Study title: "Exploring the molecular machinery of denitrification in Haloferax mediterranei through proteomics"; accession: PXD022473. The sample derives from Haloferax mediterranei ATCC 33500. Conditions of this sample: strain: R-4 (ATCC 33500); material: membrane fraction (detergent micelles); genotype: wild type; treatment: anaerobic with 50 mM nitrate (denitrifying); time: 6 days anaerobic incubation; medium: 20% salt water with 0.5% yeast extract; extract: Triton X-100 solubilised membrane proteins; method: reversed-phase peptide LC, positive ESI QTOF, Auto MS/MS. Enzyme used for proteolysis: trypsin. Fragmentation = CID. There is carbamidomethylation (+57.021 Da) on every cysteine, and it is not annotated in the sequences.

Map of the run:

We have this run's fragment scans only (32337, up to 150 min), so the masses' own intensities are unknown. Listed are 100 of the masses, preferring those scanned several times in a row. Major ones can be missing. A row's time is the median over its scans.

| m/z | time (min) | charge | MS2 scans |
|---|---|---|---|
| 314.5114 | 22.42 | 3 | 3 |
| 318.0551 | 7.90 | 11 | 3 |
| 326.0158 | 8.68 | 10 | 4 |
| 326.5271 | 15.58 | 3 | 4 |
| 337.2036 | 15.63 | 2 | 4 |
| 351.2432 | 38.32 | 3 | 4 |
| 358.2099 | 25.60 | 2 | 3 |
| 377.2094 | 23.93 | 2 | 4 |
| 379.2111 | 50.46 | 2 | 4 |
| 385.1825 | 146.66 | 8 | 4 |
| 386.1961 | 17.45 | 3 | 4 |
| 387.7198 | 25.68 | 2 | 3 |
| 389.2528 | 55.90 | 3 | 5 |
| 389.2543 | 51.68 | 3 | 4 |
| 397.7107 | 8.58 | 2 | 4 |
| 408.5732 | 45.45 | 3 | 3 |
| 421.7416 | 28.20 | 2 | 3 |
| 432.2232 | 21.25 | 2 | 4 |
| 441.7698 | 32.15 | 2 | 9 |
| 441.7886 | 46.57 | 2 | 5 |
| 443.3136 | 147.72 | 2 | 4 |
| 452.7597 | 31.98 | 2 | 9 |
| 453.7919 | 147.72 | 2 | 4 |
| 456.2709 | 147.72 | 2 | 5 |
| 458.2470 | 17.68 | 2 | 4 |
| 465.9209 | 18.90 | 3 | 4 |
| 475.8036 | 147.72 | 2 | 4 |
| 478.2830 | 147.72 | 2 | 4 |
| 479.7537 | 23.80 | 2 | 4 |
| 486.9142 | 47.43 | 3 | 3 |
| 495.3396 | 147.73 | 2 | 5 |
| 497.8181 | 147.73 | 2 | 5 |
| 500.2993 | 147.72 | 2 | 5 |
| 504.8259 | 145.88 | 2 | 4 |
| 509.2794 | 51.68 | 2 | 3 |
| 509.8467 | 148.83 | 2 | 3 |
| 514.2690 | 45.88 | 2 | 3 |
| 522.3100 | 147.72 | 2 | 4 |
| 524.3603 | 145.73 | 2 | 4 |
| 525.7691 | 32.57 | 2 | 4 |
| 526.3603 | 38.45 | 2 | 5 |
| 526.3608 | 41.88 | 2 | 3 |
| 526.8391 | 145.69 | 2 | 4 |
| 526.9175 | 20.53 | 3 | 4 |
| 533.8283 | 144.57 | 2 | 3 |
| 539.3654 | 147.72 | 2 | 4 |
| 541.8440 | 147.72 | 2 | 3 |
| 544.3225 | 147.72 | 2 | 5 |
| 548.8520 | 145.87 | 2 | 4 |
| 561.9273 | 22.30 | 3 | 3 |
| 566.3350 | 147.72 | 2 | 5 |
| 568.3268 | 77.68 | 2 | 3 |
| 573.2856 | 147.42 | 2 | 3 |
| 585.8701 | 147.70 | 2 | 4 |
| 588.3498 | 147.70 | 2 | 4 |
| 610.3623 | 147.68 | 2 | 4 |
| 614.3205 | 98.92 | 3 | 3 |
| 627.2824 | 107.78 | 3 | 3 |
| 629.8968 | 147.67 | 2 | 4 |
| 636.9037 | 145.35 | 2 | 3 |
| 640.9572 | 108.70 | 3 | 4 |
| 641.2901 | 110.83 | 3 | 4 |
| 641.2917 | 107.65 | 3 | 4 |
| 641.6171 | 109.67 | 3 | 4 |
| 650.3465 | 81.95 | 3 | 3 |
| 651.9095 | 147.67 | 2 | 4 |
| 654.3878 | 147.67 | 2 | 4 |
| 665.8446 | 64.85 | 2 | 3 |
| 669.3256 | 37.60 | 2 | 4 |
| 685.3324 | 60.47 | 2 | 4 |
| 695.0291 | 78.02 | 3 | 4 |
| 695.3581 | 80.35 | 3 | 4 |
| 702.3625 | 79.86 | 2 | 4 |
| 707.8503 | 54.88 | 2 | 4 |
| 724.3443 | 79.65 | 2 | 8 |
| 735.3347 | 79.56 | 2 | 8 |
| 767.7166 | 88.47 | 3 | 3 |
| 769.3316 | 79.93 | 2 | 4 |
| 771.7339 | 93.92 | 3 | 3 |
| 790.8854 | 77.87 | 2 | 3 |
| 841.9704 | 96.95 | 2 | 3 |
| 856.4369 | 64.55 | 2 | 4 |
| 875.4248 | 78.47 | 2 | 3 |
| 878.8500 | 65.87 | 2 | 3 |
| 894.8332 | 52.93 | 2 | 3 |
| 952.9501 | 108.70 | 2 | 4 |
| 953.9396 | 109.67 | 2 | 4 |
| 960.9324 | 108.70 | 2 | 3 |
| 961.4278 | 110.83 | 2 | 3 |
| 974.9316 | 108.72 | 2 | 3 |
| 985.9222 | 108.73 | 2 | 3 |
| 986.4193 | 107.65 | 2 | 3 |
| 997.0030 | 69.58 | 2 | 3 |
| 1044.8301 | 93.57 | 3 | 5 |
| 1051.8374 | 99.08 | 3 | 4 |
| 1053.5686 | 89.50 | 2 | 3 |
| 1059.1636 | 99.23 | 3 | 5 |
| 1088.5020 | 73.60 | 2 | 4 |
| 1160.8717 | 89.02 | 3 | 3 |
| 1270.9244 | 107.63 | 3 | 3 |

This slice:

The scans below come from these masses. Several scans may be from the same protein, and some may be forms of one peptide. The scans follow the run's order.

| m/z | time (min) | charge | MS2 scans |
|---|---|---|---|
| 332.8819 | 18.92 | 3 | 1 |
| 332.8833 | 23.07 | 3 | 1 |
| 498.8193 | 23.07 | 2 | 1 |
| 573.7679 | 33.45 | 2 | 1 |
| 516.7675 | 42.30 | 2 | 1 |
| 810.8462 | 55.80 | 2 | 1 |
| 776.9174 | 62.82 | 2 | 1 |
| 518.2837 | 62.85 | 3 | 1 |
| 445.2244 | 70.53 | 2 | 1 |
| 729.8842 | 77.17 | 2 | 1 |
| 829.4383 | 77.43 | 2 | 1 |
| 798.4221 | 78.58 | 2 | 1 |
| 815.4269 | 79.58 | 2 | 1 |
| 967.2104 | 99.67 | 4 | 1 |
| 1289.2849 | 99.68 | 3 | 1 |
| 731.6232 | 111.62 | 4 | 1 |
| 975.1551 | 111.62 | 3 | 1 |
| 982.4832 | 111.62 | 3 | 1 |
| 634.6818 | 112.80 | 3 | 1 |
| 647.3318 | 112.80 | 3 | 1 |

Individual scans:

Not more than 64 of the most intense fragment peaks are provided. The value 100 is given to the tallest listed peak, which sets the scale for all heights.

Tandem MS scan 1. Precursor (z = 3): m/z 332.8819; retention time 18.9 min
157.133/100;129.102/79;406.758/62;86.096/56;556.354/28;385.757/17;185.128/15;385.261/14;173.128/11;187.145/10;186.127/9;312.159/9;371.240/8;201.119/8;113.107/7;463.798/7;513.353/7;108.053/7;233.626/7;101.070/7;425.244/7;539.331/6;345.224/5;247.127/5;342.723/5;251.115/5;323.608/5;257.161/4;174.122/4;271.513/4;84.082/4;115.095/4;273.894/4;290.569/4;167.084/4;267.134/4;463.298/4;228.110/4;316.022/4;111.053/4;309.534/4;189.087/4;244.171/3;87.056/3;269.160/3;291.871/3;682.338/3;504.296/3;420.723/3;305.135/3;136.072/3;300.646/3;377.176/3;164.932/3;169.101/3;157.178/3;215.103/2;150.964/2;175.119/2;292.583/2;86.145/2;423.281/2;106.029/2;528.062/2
Proposed peptides:
#1 AIAGKPLK[+43.0058]R (fairly high)
Source protein: NAD(P)/FAD-dependent oxidoreductase (ndh, I3R533)
What each peak is: 84.082 = immonium K-NH3 | 86.096 = immonium L/I | 157.133 = a2 | 175.119 = y1 | 185.128 = b2 | 257.161 = int(AGK) | 342.723 = y5^2+ | 371.240 = y6^2+ | 406.758 = y7^2+ | 463.298 = y8^2+ | 539.331 = y4-NH3 | 556.354 = y4

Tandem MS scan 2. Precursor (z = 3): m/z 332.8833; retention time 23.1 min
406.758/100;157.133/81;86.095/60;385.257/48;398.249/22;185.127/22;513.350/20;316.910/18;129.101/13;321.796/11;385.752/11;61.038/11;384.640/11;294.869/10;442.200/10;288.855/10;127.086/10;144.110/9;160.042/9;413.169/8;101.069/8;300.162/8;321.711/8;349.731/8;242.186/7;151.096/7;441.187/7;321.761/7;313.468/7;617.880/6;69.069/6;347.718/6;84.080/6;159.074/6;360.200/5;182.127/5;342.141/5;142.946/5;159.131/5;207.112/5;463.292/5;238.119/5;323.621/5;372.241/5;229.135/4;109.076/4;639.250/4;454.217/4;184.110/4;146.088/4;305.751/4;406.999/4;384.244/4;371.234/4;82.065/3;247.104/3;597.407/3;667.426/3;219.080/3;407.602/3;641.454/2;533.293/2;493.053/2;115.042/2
Same precursor as scan 1, but 4 min later. A modification may sit on another residue here, which would move the fragments between the two sites. The peaks in common include scan 1's b2, y6^2+, y7^2+ and y8^2+.
Proposed peptides:
#1 AIAGK[+43.0058]PLKR (medium)
Source protein: NAD(P)/FAD-dependent oxidoreductase (ndh, I3R533), if the peptide is right
What each peak is: 84.080 = immonium K-NH3 | 86.095 = immonium L/I | 157.133 = a2 | 185.127 = b2 | 242.186 = int(LK) | 347.718 = b7^2+ | 371.234 = y6^2+ | 398.249 = y7-NH3^2+ | 406.758 = y7^2+ | 463.292 = y8^2+ | 513.350 = y4 | 667.426 = y5-NH3

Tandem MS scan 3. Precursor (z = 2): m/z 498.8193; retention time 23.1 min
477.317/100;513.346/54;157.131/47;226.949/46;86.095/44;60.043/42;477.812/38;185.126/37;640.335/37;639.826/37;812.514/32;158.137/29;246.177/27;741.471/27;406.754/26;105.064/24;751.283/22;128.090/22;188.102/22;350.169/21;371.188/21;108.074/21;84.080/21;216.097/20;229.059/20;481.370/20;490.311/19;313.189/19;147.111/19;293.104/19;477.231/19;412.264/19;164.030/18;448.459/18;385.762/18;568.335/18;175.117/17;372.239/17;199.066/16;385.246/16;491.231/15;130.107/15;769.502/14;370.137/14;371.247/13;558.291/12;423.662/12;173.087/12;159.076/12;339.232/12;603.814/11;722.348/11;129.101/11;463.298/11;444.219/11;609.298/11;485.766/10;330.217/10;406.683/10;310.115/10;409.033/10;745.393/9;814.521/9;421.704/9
The same neutral mass as scan 1, in a different charge state, but 4 min later. A modification may sit on another residue here, which would move the fragments between the two sites. Recurring here: scan 1's b2, y1, y6^2+, y7^2+ and y8^2+.
Proposed peptides:
#1 AIAGK[+43.0058]PLKR (medium)
Source protein: NAD(P)/FAD-dependent oxidoreductase (ndh, I3R533), if the peptide is right
What each peak is: 84.080 = immonium K-NH3 | 86.095 = immonium L/I | 157.131 = a2 | 175.117 = y1 | 185.126 = b2 | 313.189 = b4 | 371.247 = y6^2+ | 406.754 = y7^2+ | 463.298 = y8^2+ | 490.311 = precursor-NH3^2+ | 513.346 = y4 | 741.471 = y6 | 812.514 = y7

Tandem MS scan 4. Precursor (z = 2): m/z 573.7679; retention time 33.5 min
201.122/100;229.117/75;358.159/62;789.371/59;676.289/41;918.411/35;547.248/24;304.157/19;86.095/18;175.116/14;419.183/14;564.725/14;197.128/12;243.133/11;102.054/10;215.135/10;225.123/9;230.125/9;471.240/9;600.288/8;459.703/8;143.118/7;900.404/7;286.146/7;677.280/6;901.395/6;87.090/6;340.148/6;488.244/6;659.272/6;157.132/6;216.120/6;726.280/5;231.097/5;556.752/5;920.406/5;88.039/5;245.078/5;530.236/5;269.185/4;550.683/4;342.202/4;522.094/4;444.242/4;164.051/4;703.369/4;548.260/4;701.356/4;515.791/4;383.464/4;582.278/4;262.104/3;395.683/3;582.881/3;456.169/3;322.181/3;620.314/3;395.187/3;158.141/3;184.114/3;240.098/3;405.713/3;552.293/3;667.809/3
Proposed peptides:
#1 DLELEQDER (high)
Source protein: NAD(P)/FAD-dependent oxidoreductase (ndh, I3R533)
What each peak is: 86.095 = immonium L/I | 88.039 = a1 | 102.054 = immonium E | 175.116 = y1 | 201.122 = a2 | 225.123 = int(LE-H2O) | 229.117 = b2 | 243.133 = int(LE) | 286.146 = y2-H2O | 304.157 = y2 | 340.148 = b3-H2O | 358.159 = b3 | 395.187 = y6^2+ | 419.183 = y3 | 459.703 = y7^2+ | 471.240 = b4 | 547.248 = y4 | 582.278 = b5-H2O | 600.288 = b5 | 659.272 = y5-NH3 | 676.289 = y5 | 789.371 = y6 | 900.404 = y7-H2O | 901.395 = y7-NH3 | 918.411 = y7

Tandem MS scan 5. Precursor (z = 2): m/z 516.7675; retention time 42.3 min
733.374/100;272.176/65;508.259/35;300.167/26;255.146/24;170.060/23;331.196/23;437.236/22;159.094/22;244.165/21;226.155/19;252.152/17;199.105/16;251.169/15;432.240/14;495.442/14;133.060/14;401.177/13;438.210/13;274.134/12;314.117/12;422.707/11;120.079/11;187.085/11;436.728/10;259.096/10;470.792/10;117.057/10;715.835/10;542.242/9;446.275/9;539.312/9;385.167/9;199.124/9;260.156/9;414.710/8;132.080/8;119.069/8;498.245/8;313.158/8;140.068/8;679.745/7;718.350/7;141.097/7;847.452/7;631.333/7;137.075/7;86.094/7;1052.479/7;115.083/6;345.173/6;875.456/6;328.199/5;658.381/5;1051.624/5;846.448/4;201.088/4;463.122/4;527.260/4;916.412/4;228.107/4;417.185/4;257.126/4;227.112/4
Proposed peptides:
#1 WISDVTSPK (fairly high)
Source protein: NAD(P)/FAD-dependent oxidoreductase (ndh, I3R533)
What each peak is: 86.094 = immonium L/I | 159.094 = immonium W | 226.155 = y2-H2O | 244.165 = y2 | 272.176 = a2 | 300.167 = b2 | 331.196 = y3 | 432.240 = y4 | 508.259 = precursor-NH3^2+ | 733.374 = y7 | 846.448 = y8

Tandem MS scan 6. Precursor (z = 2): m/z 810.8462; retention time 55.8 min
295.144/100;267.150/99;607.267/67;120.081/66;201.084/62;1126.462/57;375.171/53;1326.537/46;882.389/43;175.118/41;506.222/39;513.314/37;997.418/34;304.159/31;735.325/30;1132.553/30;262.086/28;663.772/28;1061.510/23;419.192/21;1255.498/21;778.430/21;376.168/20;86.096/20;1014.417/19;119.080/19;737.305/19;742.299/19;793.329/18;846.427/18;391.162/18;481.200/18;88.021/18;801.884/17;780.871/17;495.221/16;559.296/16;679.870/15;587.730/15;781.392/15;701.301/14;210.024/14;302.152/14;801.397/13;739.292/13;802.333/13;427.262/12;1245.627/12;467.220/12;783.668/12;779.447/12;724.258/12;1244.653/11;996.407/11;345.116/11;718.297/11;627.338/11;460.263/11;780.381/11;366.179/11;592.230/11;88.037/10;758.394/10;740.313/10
Proposed peptides:
#1 FFAEEDFQTSDER (high)
Source protein: NAD(P)/FAD-dependent oxidoreductase (ndh, I3R533)
What each peak is: 120.081 = immonium F | 175.118 = y1 | 201.084 = int(AE) | 267.150 = a2 | 295.144 = b2 | 304.159 = y2 | 366.179 = b3 | 391.162 = int(DFQ) | 419.192 = y3 | 495.221 = b4 | 506.222 = y4 | 607.267 = y5 | 663.772 = y11^2+ | 718.297 = y6-NH3 | 735.325 = y6 | 737.305 = y12^2+ | 739.292 = b6 | 802.333 = precursor-NH3^2+ | 882.389 = y7 | 996.407 = b8-H2O | 997.418 = y8 | 1014.417 = b8 | 1126.462 = y9 | 1255.498 = y10 | 1326.537 = y11

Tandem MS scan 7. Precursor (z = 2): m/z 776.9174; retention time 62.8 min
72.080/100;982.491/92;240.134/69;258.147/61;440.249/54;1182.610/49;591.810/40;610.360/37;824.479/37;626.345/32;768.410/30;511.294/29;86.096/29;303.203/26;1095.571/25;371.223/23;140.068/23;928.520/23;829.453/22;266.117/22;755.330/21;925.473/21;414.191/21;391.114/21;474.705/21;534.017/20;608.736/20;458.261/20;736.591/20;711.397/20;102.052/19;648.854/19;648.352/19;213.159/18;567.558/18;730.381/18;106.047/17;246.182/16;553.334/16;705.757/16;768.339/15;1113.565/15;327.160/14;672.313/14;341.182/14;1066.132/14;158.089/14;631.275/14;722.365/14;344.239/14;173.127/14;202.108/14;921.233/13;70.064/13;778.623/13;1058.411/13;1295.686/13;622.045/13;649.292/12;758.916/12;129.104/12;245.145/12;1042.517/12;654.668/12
Proposed peptides:
#1 GTVISIGEDAVAHGVK (high)
Source protein: NAD(P)/FAD-dependent oxidoreductase (ndh, I3R533)
What each peak is: 72.080 = immonium V | 86.096 = immonium L/I | 129.104 = y1-H2O | 213.159 = int(VI) | 240.134 = b3-H2O | 246.182 = y2 | 258.147 = b3 | 303.203 = y3 | 371.223 = b4 | 440.249 = b5-H2O | 458.261 = b5 | 511.294 = y5 | 553.334 = b6-H2O | 591.810 = y12^2+ | 610.360 = y6 | 648.352 = y13^2+ | 648.854 = y13^2+ isotope | 768.410 = precursor-NH3^2+ | 925.473 = y9 | 982.491 = y10 | 1095.571 = y11 | 1113.565 = b12 | 1182.610 = y12 | 1295.686 = y13

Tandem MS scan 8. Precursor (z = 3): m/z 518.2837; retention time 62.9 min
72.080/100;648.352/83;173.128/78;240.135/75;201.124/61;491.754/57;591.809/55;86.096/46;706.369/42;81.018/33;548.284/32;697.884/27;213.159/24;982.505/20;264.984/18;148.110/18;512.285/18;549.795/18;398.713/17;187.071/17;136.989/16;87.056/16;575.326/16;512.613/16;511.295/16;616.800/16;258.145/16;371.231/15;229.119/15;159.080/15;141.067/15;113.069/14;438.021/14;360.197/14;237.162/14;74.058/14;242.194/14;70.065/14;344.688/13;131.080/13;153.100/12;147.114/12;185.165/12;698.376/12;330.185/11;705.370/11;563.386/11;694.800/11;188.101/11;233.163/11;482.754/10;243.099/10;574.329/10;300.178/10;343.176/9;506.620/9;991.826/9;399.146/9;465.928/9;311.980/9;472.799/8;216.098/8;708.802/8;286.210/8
The same neutral mass as scan 7, in a different charge state and at about the same time. The peaks in common include that scan's b3, b4, y5, y10, y12^2+ and y13^2+.
Proposed peptides:
#1 GTVISIGEDAVAHGVK (high)
Source protein: NAD(P)/FAD-dependent oxidoreductase (ndh, I3R533)
What each peak is: 72.080 = immonium V | 86.096 = immonium L/I | 131.080 = a2 | 141.067 = b2-H2O | 147.114 = y1 | 173.128 = int(TV-CO) | 185.165 = int(VI-CO) | 187.071 = int(GE) | 201.124 = int(TV) | 213.159 = int(VI) | 240.135 = b3-H2O | 258.145 = b3 | 371.231 = b4 | 398.713 = y8^2+ | 482.754 = y10-H2O^2+ | 491.754 = y10^2+ | 511.295 = y5 | 512.285 = precursor-H2O^3+ | 512.613 = precursor-NH3^3+ | 548.284 = y11^2+ | 591.809 = y12^2+ | 648.352 = y13^2+ | 697.884 = y14^2+ | 982.505 = y10

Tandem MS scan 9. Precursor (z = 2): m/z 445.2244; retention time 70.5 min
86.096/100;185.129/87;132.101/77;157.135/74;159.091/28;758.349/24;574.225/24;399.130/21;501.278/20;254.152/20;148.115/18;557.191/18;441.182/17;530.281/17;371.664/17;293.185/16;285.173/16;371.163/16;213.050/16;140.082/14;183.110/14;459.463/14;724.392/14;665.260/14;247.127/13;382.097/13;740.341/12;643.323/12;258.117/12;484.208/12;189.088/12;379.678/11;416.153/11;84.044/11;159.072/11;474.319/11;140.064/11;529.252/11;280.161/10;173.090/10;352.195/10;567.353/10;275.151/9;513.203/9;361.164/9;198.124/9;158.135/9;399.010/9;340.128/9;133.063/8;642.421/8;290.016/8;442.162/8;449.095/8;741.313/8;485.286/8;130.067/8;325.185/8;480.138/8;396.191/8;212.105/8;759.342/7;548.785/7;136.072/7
Proposed peptides:
#1 ALSAWNDL (fairly high)
Source protein: NAD(P)/FAD-dependent oxidoreductase (ndh, I3R533)
What each peak is: 86.096 = immonium L/I | 132.101 = y1 | 157.135 = a2 | 159.091 = immonium W | 185.129 = b2 | 247.127 = y2 | 254.152 = b3-H2O | 325.185 = b4-H2O | 643.323 = b6 | 740.341 = b7-H2O | 741.313 = b7-NH3 | 758.349 = b7

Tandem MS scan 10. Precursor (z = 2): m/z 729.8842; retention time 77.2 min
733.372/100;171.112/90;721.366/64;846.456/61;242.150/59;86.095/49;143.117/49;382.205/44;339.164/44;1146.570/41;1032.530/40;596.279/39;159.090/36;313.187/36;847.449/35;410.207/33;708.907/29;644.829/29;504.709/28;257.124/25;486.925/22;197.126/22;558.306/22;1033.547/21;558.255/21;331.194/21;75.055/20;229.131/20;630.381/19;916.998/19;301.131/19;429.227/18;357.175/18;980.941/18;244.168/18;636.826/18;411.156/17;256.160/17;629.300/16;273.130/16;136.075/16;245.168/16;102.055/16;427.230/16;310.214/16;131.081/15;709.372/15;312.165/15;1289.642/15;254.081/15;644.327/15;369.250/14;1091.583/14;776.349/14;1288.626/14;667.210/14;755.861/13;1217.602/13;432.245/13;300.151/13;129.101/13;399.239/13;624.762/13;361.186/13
Compared with scan 5, this peptide measures about 426.23 Da heavier. The peaks in common include that scan's y2, y3, y4, y7 and y8.
Proposed peptides:
#1 GIAANWISDVTSPK (high)
Source protein: NAD(P)/FAD-dependent oxidoreductase (ndh, I3R533)
What each peak is: 86.095 = immonium L/I | 129.101 = y1-H2O | 143.117 = a2 | 159.090 = immonium W | 171.112 = b2 | 242.150 = b3 | 244.168 = y2 | 257.124 = int(AAN) | 301.131 = int(NW) | 313.187 = b4 | 331.194 = y3 | 410.207 = b5-NH3 | 427.230 = b5 | 432.245 = y4 | 596.279 = b6-NH3 | 644.829 = y12^2+ | 709.372 = b7-NH3 | 721.366 = precursor-NH3^2+ | 733.372 = y7 | 846.456 = y8 | 1032.530 = y9 | 1146.570 = y10 | 1217.602 = y11

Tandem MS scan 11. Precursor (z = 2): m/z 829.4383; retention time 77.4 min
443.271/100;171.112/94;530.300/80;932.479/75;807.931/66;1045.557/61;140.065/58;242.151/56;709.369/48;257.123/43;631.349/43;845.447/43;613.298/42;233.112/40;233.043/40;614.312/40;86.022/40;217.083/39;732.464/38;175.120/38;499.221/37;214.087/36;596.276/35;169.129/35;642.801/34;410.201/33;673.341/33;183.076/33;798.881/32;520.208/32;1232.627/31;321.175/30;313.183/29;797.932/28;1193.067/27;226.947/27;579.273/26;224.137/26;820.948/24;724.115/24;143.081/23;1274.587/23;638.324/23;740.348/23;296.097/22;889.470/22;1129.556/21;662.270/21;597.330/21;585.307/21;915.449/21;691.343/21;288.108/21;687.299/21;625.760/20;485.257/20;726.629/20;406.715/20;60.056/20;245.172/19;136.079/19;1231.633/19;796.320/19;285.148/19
Compared with scan 10, the neutral mass is about 199.11 Da heavier. Recurring here: scan 10's b2, b3 and b4. Moved by the same mass: that scan's y2 to 443.271 (y3 here), y3 to 530.300 (y4 here), y4 to 631.349 (y5 here), y7 to 932.479 (y8 here), y8 to 1045.557 (y9 here).
Proposed peptides:
#1 GIAANWISDVTSPK[+43.0058]R (fairly high)
Source protein: NAD(P)/FAD-dependent oxidoreductase (ndh, I3R533)
What each peak is: 171.112 = b2 | 175.120 = y1 | 224.137 = b3-H2O | 242.151 = b3 | 257.123 = int(AAN) | 313.183 = b4 | 410.201 = b5-NH3 | 443.271 = y3 | 530.300 = y4 | 585.307 = a6 | 596.276 = b6-NH3 | 613.298 = b6 | 614.312 = y5-NH3 | 631.349 = y5 | 673.341 = y11^2+ | 709.369 = b7-NH3 | 845.447 = y7 | 915.449 = y8-NH3 | 932.479 = y8 | 1045.557 = y9 | 1231.633 = y10

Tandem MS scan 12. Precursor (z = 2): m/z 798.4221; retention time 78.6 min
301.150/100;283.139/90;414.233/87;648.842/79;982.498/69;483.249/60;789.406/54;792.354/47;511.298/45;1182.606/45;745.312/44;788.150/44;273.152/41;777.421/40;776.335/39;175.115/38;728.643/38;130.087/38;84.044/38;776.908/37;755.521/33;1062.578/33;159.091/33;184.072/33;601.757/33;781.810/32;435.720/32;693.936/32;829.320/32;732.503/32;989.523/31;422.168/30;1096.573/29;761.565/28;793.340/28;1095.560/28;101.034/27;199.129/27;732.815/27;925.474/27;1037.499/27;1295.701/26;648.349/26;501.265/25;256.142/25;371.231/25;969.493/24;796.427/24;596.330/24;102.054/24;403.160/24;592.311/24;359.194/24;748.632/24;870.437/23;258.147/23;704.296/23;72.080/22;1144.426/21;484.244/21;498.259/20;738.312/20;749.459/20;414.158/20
Against scan 8, this peptide measures about 43.00 Da heavier. The peaks in common include scan 8's y5, y10 and y13^2+. Shifted by that mass: that scan's b3 to 301.150, b4 to 414.233.
Proposed peptides:
#1 [+43.0058]-GTVISIGEDAVAHGVK (fairly high)
Source protein: NAD(P)/FAD-dependent oxidoreductase (ndh, I3R533)
What each peak is: 72.080 = immonium V | 84.044 = immonium E-H2O | 101.034 = b1 | 102.054 = immonium E | 130.087 = y1-NH3 | 184.072 = b2-H2O | 273.152 = a3 | 283.139 = b3-H2O | 301.150 = b3 | 371.231 = int(ISIG) | 414.233 = b4 | 483.249 = b5-H2O | 501.265 = b5 | 511.298 = y5 | 648.349 = y13^2+ | 789.406 = precursor-H2O^2+ | 796.427 = y8 | 925.474 = y9 | 982.498 = y10 | 1182.606 = y12 | 1295.701 = y13

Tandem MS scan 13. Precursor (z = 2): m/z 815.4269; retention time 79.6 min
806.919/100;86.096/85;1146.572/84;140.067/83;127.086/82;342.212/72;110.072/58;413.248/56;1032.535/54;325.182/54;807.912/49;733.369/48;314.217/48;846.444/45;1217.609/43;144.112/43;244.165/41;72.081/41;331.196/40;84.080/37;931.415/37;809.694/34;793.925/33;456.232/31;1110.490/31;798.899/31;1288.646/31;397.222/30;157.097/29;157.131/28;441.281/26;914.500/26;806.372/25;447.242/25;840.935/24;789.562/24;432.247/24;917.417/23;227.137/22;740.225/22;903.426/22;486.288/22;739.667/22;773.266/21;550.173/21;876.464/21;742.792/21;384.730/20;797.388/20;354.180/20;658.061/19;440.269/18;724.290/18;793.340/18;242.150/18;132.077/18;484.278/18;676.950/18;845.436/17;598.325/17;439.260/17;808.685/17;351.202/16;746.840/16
Against scan 10, the neutral mass is about 171.09 Da heavier. Recurring here: scan 10's y2, y3, y4, y7, y9, y10 and y11. Moved by the same mass: scan 10's b5 to 598.325 (b6 here).
Proposed peptides:
#1 K[+43.0058]GIAANWISDVTSPK (medium)
#2 [+43.0058]-KGIAANWISDVTSPK (very low)
Same sequence; the site is what is uncertain.
Source protein: NAD(P)/FAD-dependent oxidoreductase (ndh, I3R533)
What each peak is for the first candidate: 72.081 = immonium V | 84.080 = immonium K-NH3 | 86.096 = immonium L/I | 144.112 = a1 | 227.137 = y2-NH3 | 242.150 = int(GIA) | 244.165 = y2 | 314.217 = a3 | 325.182 = b3-NH3 | 331.196 = y3 | 342.212 = b3 | 413.248 = b4 | 432.247 = y4 | 598.325 = b6 | 733.369 = y7 | 806.919 = precursor-NH3^2+ | 1032.535 = y9 | 1146.572 = y10 | 1217.609 = y11 | 1288.646 = y12

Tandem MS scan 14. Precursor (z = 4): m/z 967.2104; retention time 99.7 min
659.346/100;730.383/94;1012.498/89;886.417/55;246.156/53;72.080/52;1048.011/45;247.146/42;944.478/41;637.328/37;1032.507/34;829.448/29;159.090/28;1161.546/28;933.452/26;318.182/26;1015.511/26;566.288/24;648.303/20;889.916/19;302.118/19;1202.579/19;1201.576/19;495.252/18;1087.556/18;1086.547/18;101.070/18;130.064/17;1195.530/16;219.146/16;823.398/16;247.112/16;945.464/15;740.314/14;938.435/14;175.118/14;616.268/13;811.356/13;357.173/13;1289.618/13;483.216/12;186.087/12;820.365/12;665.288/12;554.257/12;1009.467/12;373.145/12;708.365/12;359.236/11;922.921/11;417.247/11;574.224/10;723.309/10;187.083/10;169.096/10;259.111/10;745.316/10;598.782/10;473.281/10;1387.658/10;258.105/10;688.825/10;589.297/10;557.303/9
Proposed peptides:
#1 VFAVGDCALVEQGPDNVAPPTAQAAWDAADVAGENIAR (fairly high)
Source protein: NAD(P)/FAD-dependent oxidoreductase (ndh, I3R533)
What each peak is: 72.080 = immonium V | 101.070 = immonium Q | 159.090 = immonium W | 169.096 = int(AP) | 175.118 = y1 | 186.087 = int(QG) | 219.146 = a2 | 246.156 = y2 | 247.146 = b2 | 318.182 = b3 | 359.236 = y3 | 417.247 = b4 | 473.281 = y4 | 495.252 = int(PPTAQ) | 589.297 = b6 | 659.346 = y6 | 730.383 = y7 | 820.365 = b8 | 829.448 = y8 | 933.452 = b9 | 944.478 = y9 | 1012.498 = y20^2+ | 1015.511 = y10 | 1032.507 = b10 | 1048.011 = y21^2+ | 1086.547 = y11 | 1087.556 = y11 isotope | 1161.546 = b11 | 1201.576 = y12 | 1202.579 = y12 isotope | 1289.618 = b12 | 1387.658 = y13

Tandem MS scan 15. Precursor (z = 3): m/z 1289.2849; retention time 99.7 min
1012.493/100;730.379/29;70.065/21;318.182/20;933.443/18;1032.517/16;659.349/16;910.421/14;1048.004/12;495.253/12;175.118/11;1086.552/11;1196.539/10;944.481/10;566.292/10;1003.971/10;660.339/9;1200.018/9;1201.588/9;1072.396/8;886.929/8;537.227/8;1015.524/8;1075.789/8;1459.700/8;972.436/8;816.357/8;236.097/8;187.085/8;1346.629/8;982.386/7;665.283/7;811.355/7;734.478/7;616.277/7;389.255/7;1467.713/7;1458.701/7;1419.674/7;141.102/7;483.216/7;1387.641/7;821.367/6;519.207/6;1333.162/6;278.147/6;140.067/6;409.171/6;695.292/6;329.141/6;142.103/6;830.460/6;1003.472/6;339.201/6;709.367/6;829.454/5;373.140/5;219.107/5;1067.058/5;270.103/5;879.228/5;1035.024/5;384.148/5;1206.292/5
Same neutral mass as scan 14, in a different charge state and at about the same time. The peaks in common include scan 14's y8, y9, y10, y11, y12, y13, y20^2+ and y21^2+.
Proposed peptides:
#1 VFAVGDCALVEQGPDNVAPPTAQAAWDAADVAGENIAR (fairly high)
Source protein: NAD(P)/FAD-dependent oxidoreductase (ndh, I3R533)
What each peak is: 70.065 = immonium P | 175.118 = y1 | 318.182 = b3 | 384.148 = int(GPDN) | 495.253 = int(PPTAQ) | 566.292 = int(PPTAQA) | 659.349 = y6 | 730.379 = y7 | 829.454 = y8 | 830.460 = y8 isotope | 933.443 = b9 | 944.481 = y9 | 1003.472 = y20-H2O^2+ | 1003.971 = y20-NH3^2+ | 1012.493 = y20^2+ | 1015.524 = y10 | 1032.517 = b10 | 1048.004 = y21^2+ | 1086.552 = y11 | 1201.588 = y12 | 1346.629 = b13 | 1387.641 = y13 | 1458.701 = y14 | 1459.700 = y14 isotope

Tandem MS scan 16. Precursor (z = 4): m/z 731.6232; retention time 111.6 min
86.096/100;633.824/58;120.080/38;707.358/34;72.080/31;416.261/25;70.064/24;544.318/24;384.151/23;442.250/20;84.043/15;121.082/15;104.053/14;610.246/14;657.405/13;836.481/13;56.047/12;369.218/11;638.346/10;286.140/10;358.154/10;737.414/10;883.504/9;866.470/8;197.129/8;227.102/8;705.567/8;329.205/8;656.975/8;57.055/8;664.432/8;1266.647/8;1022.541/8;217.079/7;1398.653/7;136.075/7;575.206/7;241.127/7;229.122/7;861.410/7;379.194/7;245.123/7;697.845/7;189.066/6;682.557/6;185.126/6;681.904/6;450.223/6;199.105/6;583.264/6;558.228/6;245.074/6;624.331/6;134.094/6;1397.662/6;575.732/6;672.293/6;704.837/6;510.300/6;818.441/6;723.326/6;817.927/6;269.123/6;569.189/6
Proposed peptides:
#1 APIDIQVVEGMDEIFPGNDPELQGALR (fairly high)
Source protein: NAD(P)/FAD-dependent oxidoreductase (ndh, I3R533)
What each peak is: 70.064 = immonium P | 72.080 = immonium V | 84.043 = immonium E-H2O | 86.096 = immonium L/I | 104.053 = immonium M | 120.080 = immonium F | 185.126 = int(AL) | 199.105 = int(PE-CO) | 227.102 = int(PE) | 269.123 = int(PGN) | 286.140 = int(VEG) | 329.205 = y6^2+ | 379.194 = b4-H2O | 384.151 = int(PGND) | 416.261 = y4 | 442.250 = y8^2+ | 510.300 = b5 | 544.318 = y5 | 610.246 = int(PGNDPE) | 633.824 = y12^2+ | 638.346 = b6 | 657.405 = y6 | 707.358 = y13^2+ | 737.414 = b7 | 836.481 = b8 | 866.470 = y8-NH3 | 883.504 = y8 | 1022.541 = b10 | 1266.647 = y12 | 1397.662 = b13

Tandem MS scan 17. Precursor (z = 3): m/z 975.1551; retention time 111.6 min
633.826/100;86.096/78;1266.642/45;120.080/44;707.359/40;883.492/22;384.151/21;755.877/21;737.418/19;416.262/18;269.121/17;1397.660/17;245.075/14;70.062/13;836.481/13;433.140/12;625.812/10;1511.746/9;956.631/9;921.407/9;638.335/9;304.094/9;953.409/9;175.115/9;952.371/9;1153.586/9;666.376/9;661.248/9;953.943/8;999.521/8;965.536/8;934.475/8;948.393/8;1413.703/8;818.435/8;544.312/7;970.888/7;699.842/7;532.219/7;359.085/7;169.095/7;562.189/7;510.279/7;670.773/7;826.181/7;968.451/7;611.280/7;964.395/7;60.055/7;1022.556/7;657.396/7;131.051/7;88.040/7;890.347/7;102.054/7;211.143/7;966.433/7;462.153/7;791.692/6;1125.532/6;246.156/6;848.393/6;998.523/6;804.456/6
The same neutral mass as scan 16, in a different charge state and at about the same time. Recurring here: scan 16's b13, y4, y5, y6, y8, y12, y12^2+ and y13^2+.
Proposed peptides:
#1 APIDIQVVEGMDEIFPGNDPELQGALR (high)
Source protein: NAD(P)/FAD-dependent oxidoreductase (ndh, I3R533)
What each peak is: 70.062 = immonium P | 86.096 = immonium L/I | 88.040 = immonium D | 102.054 = immonium E | 120.080 = immonium F | 169.095 = b2 | 211.143 = int(PI) | 245.075 = int(DE) | 304.094 = int(GMD) | 384.151 = int(PGND) | 416.262 = y4 | 433.140 = int(EGMD) | 544.312 = y5 | 633.826 = y12^2+ | 657.396 = y6 | 666.376 = int(PIDIQV) | 707.359 = y13^2+ | 737.418 = b7 | 836.481 = b8 | 883.492 = y8 | 965.536 = b9 | 998.523 = y9 | 1022.556 = b10 | 1153.586 = b11 | 1266.642 = y12 | 1397.660 = b13 | 1413.703 = y13

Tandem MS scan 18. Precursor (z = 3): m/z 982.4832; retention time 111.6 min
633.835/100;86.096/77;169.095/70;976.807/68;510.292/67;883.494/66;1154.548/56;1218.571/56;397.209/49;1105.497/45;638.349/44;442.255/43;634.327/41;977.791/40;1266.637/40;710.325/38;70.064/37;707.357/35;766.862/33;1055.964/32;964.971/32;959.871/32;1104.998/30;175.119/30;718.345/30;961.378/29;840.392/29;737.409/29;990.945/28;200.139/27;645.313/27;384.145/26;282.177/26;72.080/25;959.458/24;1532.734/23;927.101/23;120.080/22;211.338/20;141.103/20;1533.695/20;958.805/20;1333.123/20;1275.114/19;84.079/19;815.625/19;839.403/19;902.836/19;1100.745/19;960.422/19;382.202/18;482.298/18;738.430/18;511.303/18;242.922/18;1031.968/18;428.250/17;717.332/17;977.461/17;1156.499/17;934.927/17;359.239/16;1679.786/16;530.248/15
Against scan 16, the neutral mass is about 21.96 Da heavier. Recurring here: scan 16's b5, b6, b7, y8, y8^2+, y12, y12^2+ and y13^2+.
Proposed peptides:
#1 APIDIQVVEGMDEIFPGNDPELQGALR, carrying a sodium ion in place of a proton (+21.982 Da) at an undetermined site (fairly high)
Source protein: NAD(P)/FAD-dependent oxidoreductase (ndh, I3R533)
What each peak is: 70.064 = immonium P | 72.080 = immonium V | 86.096 = immonium L/I | 120.080 = immonium F | 141.103 = a2 | 169.095 = b2 | 175.119 = y1 | 282.177 = b3 | 359.239 = y3 | 397.209 = b4 | 442.255 = y8^2+ | 482.298 = a5 | 510.292 = b5 | 633.835 = y12^2+ | 638.349 = b6 | 707.357 = y13^2+ | 737.409 = b7 | 839.403 = y15^2+ | 883.494 = y8 | 958.805 = y26^3+ | 976.807 = precursor-NH3^3+ | 990.945 = y18^2+ | 1104.998 = y20^2+ | 1105.497 = y20^2+ isotope | 1154.548 = y21^2+ | 1218.571 = y22^2+ | 1266.637 = y12 | 1275.114 = y23^2+ | 1532.734 = b14 | 1679.786 = b15

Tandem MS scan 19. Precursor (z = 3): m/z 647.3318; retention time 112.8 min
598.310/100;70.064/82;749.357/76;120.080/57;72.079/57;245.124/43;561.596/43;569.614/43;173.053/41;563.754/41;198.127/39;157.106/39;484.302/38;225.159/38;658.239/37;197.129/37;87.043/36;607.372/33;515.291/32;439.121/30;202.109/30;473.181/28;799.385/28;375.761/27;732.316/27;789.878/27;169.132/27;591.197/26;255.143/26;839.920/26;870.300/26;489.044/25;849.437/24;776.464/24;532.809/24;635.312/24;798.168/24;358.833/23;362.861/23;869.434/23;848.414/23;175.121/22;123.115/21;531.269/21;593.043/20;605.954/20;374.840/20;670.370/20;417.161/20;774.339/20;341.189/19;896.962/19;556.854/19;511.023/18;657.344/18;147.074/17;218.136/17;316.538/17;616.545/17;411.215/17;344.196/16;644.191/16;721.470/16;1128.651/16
Proposed peptides: unidentified

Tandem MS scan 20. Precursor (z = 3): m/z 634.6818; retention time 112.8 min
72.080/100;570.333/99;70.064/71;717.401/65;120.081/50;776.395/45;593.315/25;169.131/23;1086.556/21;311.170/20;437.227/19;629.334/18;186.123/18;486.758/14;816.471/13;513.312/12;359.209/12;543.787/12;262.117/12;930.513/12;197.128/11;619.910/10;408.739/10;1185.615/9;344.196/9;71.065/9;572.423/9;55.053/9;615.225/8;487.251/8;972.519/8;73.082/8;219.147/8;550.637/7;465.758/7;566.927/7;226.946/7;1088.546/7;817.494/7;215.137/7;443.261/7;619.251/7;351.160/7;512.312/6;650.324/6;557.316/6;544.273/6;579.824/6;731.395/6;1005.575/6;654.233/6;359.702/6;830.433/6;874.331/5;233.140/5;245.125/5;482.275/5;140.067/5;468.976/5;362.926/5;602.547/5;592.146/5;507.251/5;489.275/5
Proposed peptides:
#1 FPVVGEFPVNVFGGPLAR (fairly high)
Source protein: NAD(P)/FAD-dependent oxidoreductase (ndh, I3R533)
What each peak is: 70.064 = immonium P | 72.080 = immonium V | 73.082 = immonium V isotope | 120.081 = immonium F | 169.131 = int(PV-CO) | 197.128 = int(PV) | 245.125 = b2 | 262.117 = int(FGG) | 311.170 = int(PVN) | 344.196 = b3 | 359.209 = y7^2+ | 408.739 = y8^2+ | 443.261 = b4 | 465.758 = y9^2+ | 482.275 = b5-H2O | 513.312 = y5 | 570.333 = y6 | 629.334 = b6 | 717.401 = y7 | 776.395 = b7 | 816.471 = y8 | 930.513 = y9 | 972.519 = b9 | 1086.556 = b10 | 1185.615 = b11

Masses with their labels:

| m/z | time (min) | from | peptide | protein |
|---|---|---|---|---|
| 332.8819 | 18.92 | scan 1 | AIAGKPLK[+43.0058]R | ndh |
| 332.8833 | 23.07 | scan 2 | AIAGK[+43.0058]PLKR (uncertain) | ndh, if the peptide is right |
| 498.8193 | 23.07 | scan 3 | AIAGK[+43.0058]PLKR (uncertain) | ndh, if the peptide is right |
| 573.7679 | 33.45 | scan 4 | DLELEQDER | ndh |
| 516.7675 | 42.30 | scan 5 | WISDVTSPK | ndh |
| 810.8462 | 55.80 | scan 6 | FFAEEDFQTSDER | ndh |
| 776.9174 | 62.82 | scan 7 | GTVISIGEDAVAHGVK | ndh |
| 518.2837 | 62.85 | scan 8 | GTVISIGEDAVAHGVK | ndh |
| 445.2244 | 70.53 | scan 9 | ALSAWNDL | ndh |
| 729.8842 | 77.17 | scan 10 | GIAANWISDVTSPK | ndh |
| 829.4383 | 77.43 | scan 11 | GIAANWISDVTSPK[+43.0058]R | ndh |
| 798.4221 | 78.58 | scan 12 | [+43.0058]-GTVISIGEDAVAHGVK | ndh |
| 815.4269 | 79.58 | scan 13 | K[+43.0058]GIAANWISDVTSPK (site uncertain) | ndh |
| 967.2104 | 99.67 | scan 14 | VFAVGDCALVEQGPDNVAPPTAQAAWDAADVAGENIAR | ndh |
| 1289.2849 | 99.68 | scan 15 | VFAVGDCALVEQGPDNVAPPTAQAAWDAADVAGENIAR | ndh |
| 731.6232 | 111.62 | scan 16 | APIDIQVVEGMDEIFPGNDPELQGALR | ndh |
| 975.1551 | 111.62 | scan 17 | APIDIQVVEGMDEIFPGNDPELQGALR | ndh |
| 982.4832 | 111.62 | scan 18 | APIDIQVVEGMDEIFPGNDPELQGALR + a sodium ion in place of a proton (+21.982 Da) (site open) | ndh |
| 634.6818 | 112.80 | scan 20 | FPVVGEFPVNVFGGPLAR | ndh |
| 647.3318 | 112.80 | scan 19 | unlabelled | - |

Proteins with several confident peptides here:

- Scans 1, 4, 5, 6, 7, 8, 9, 10, 11, 12, 13, 14, 15, 16, 17, 18 and 20: 12 peptides of NAD(P)/FAD-dependent oxidoreductase (ndh, I3R533). These scans cover residues 177-203, 259-267, 271-330, 337-370 and 374-397 of its 397 residues. Scans 2 and 3 may belong here too.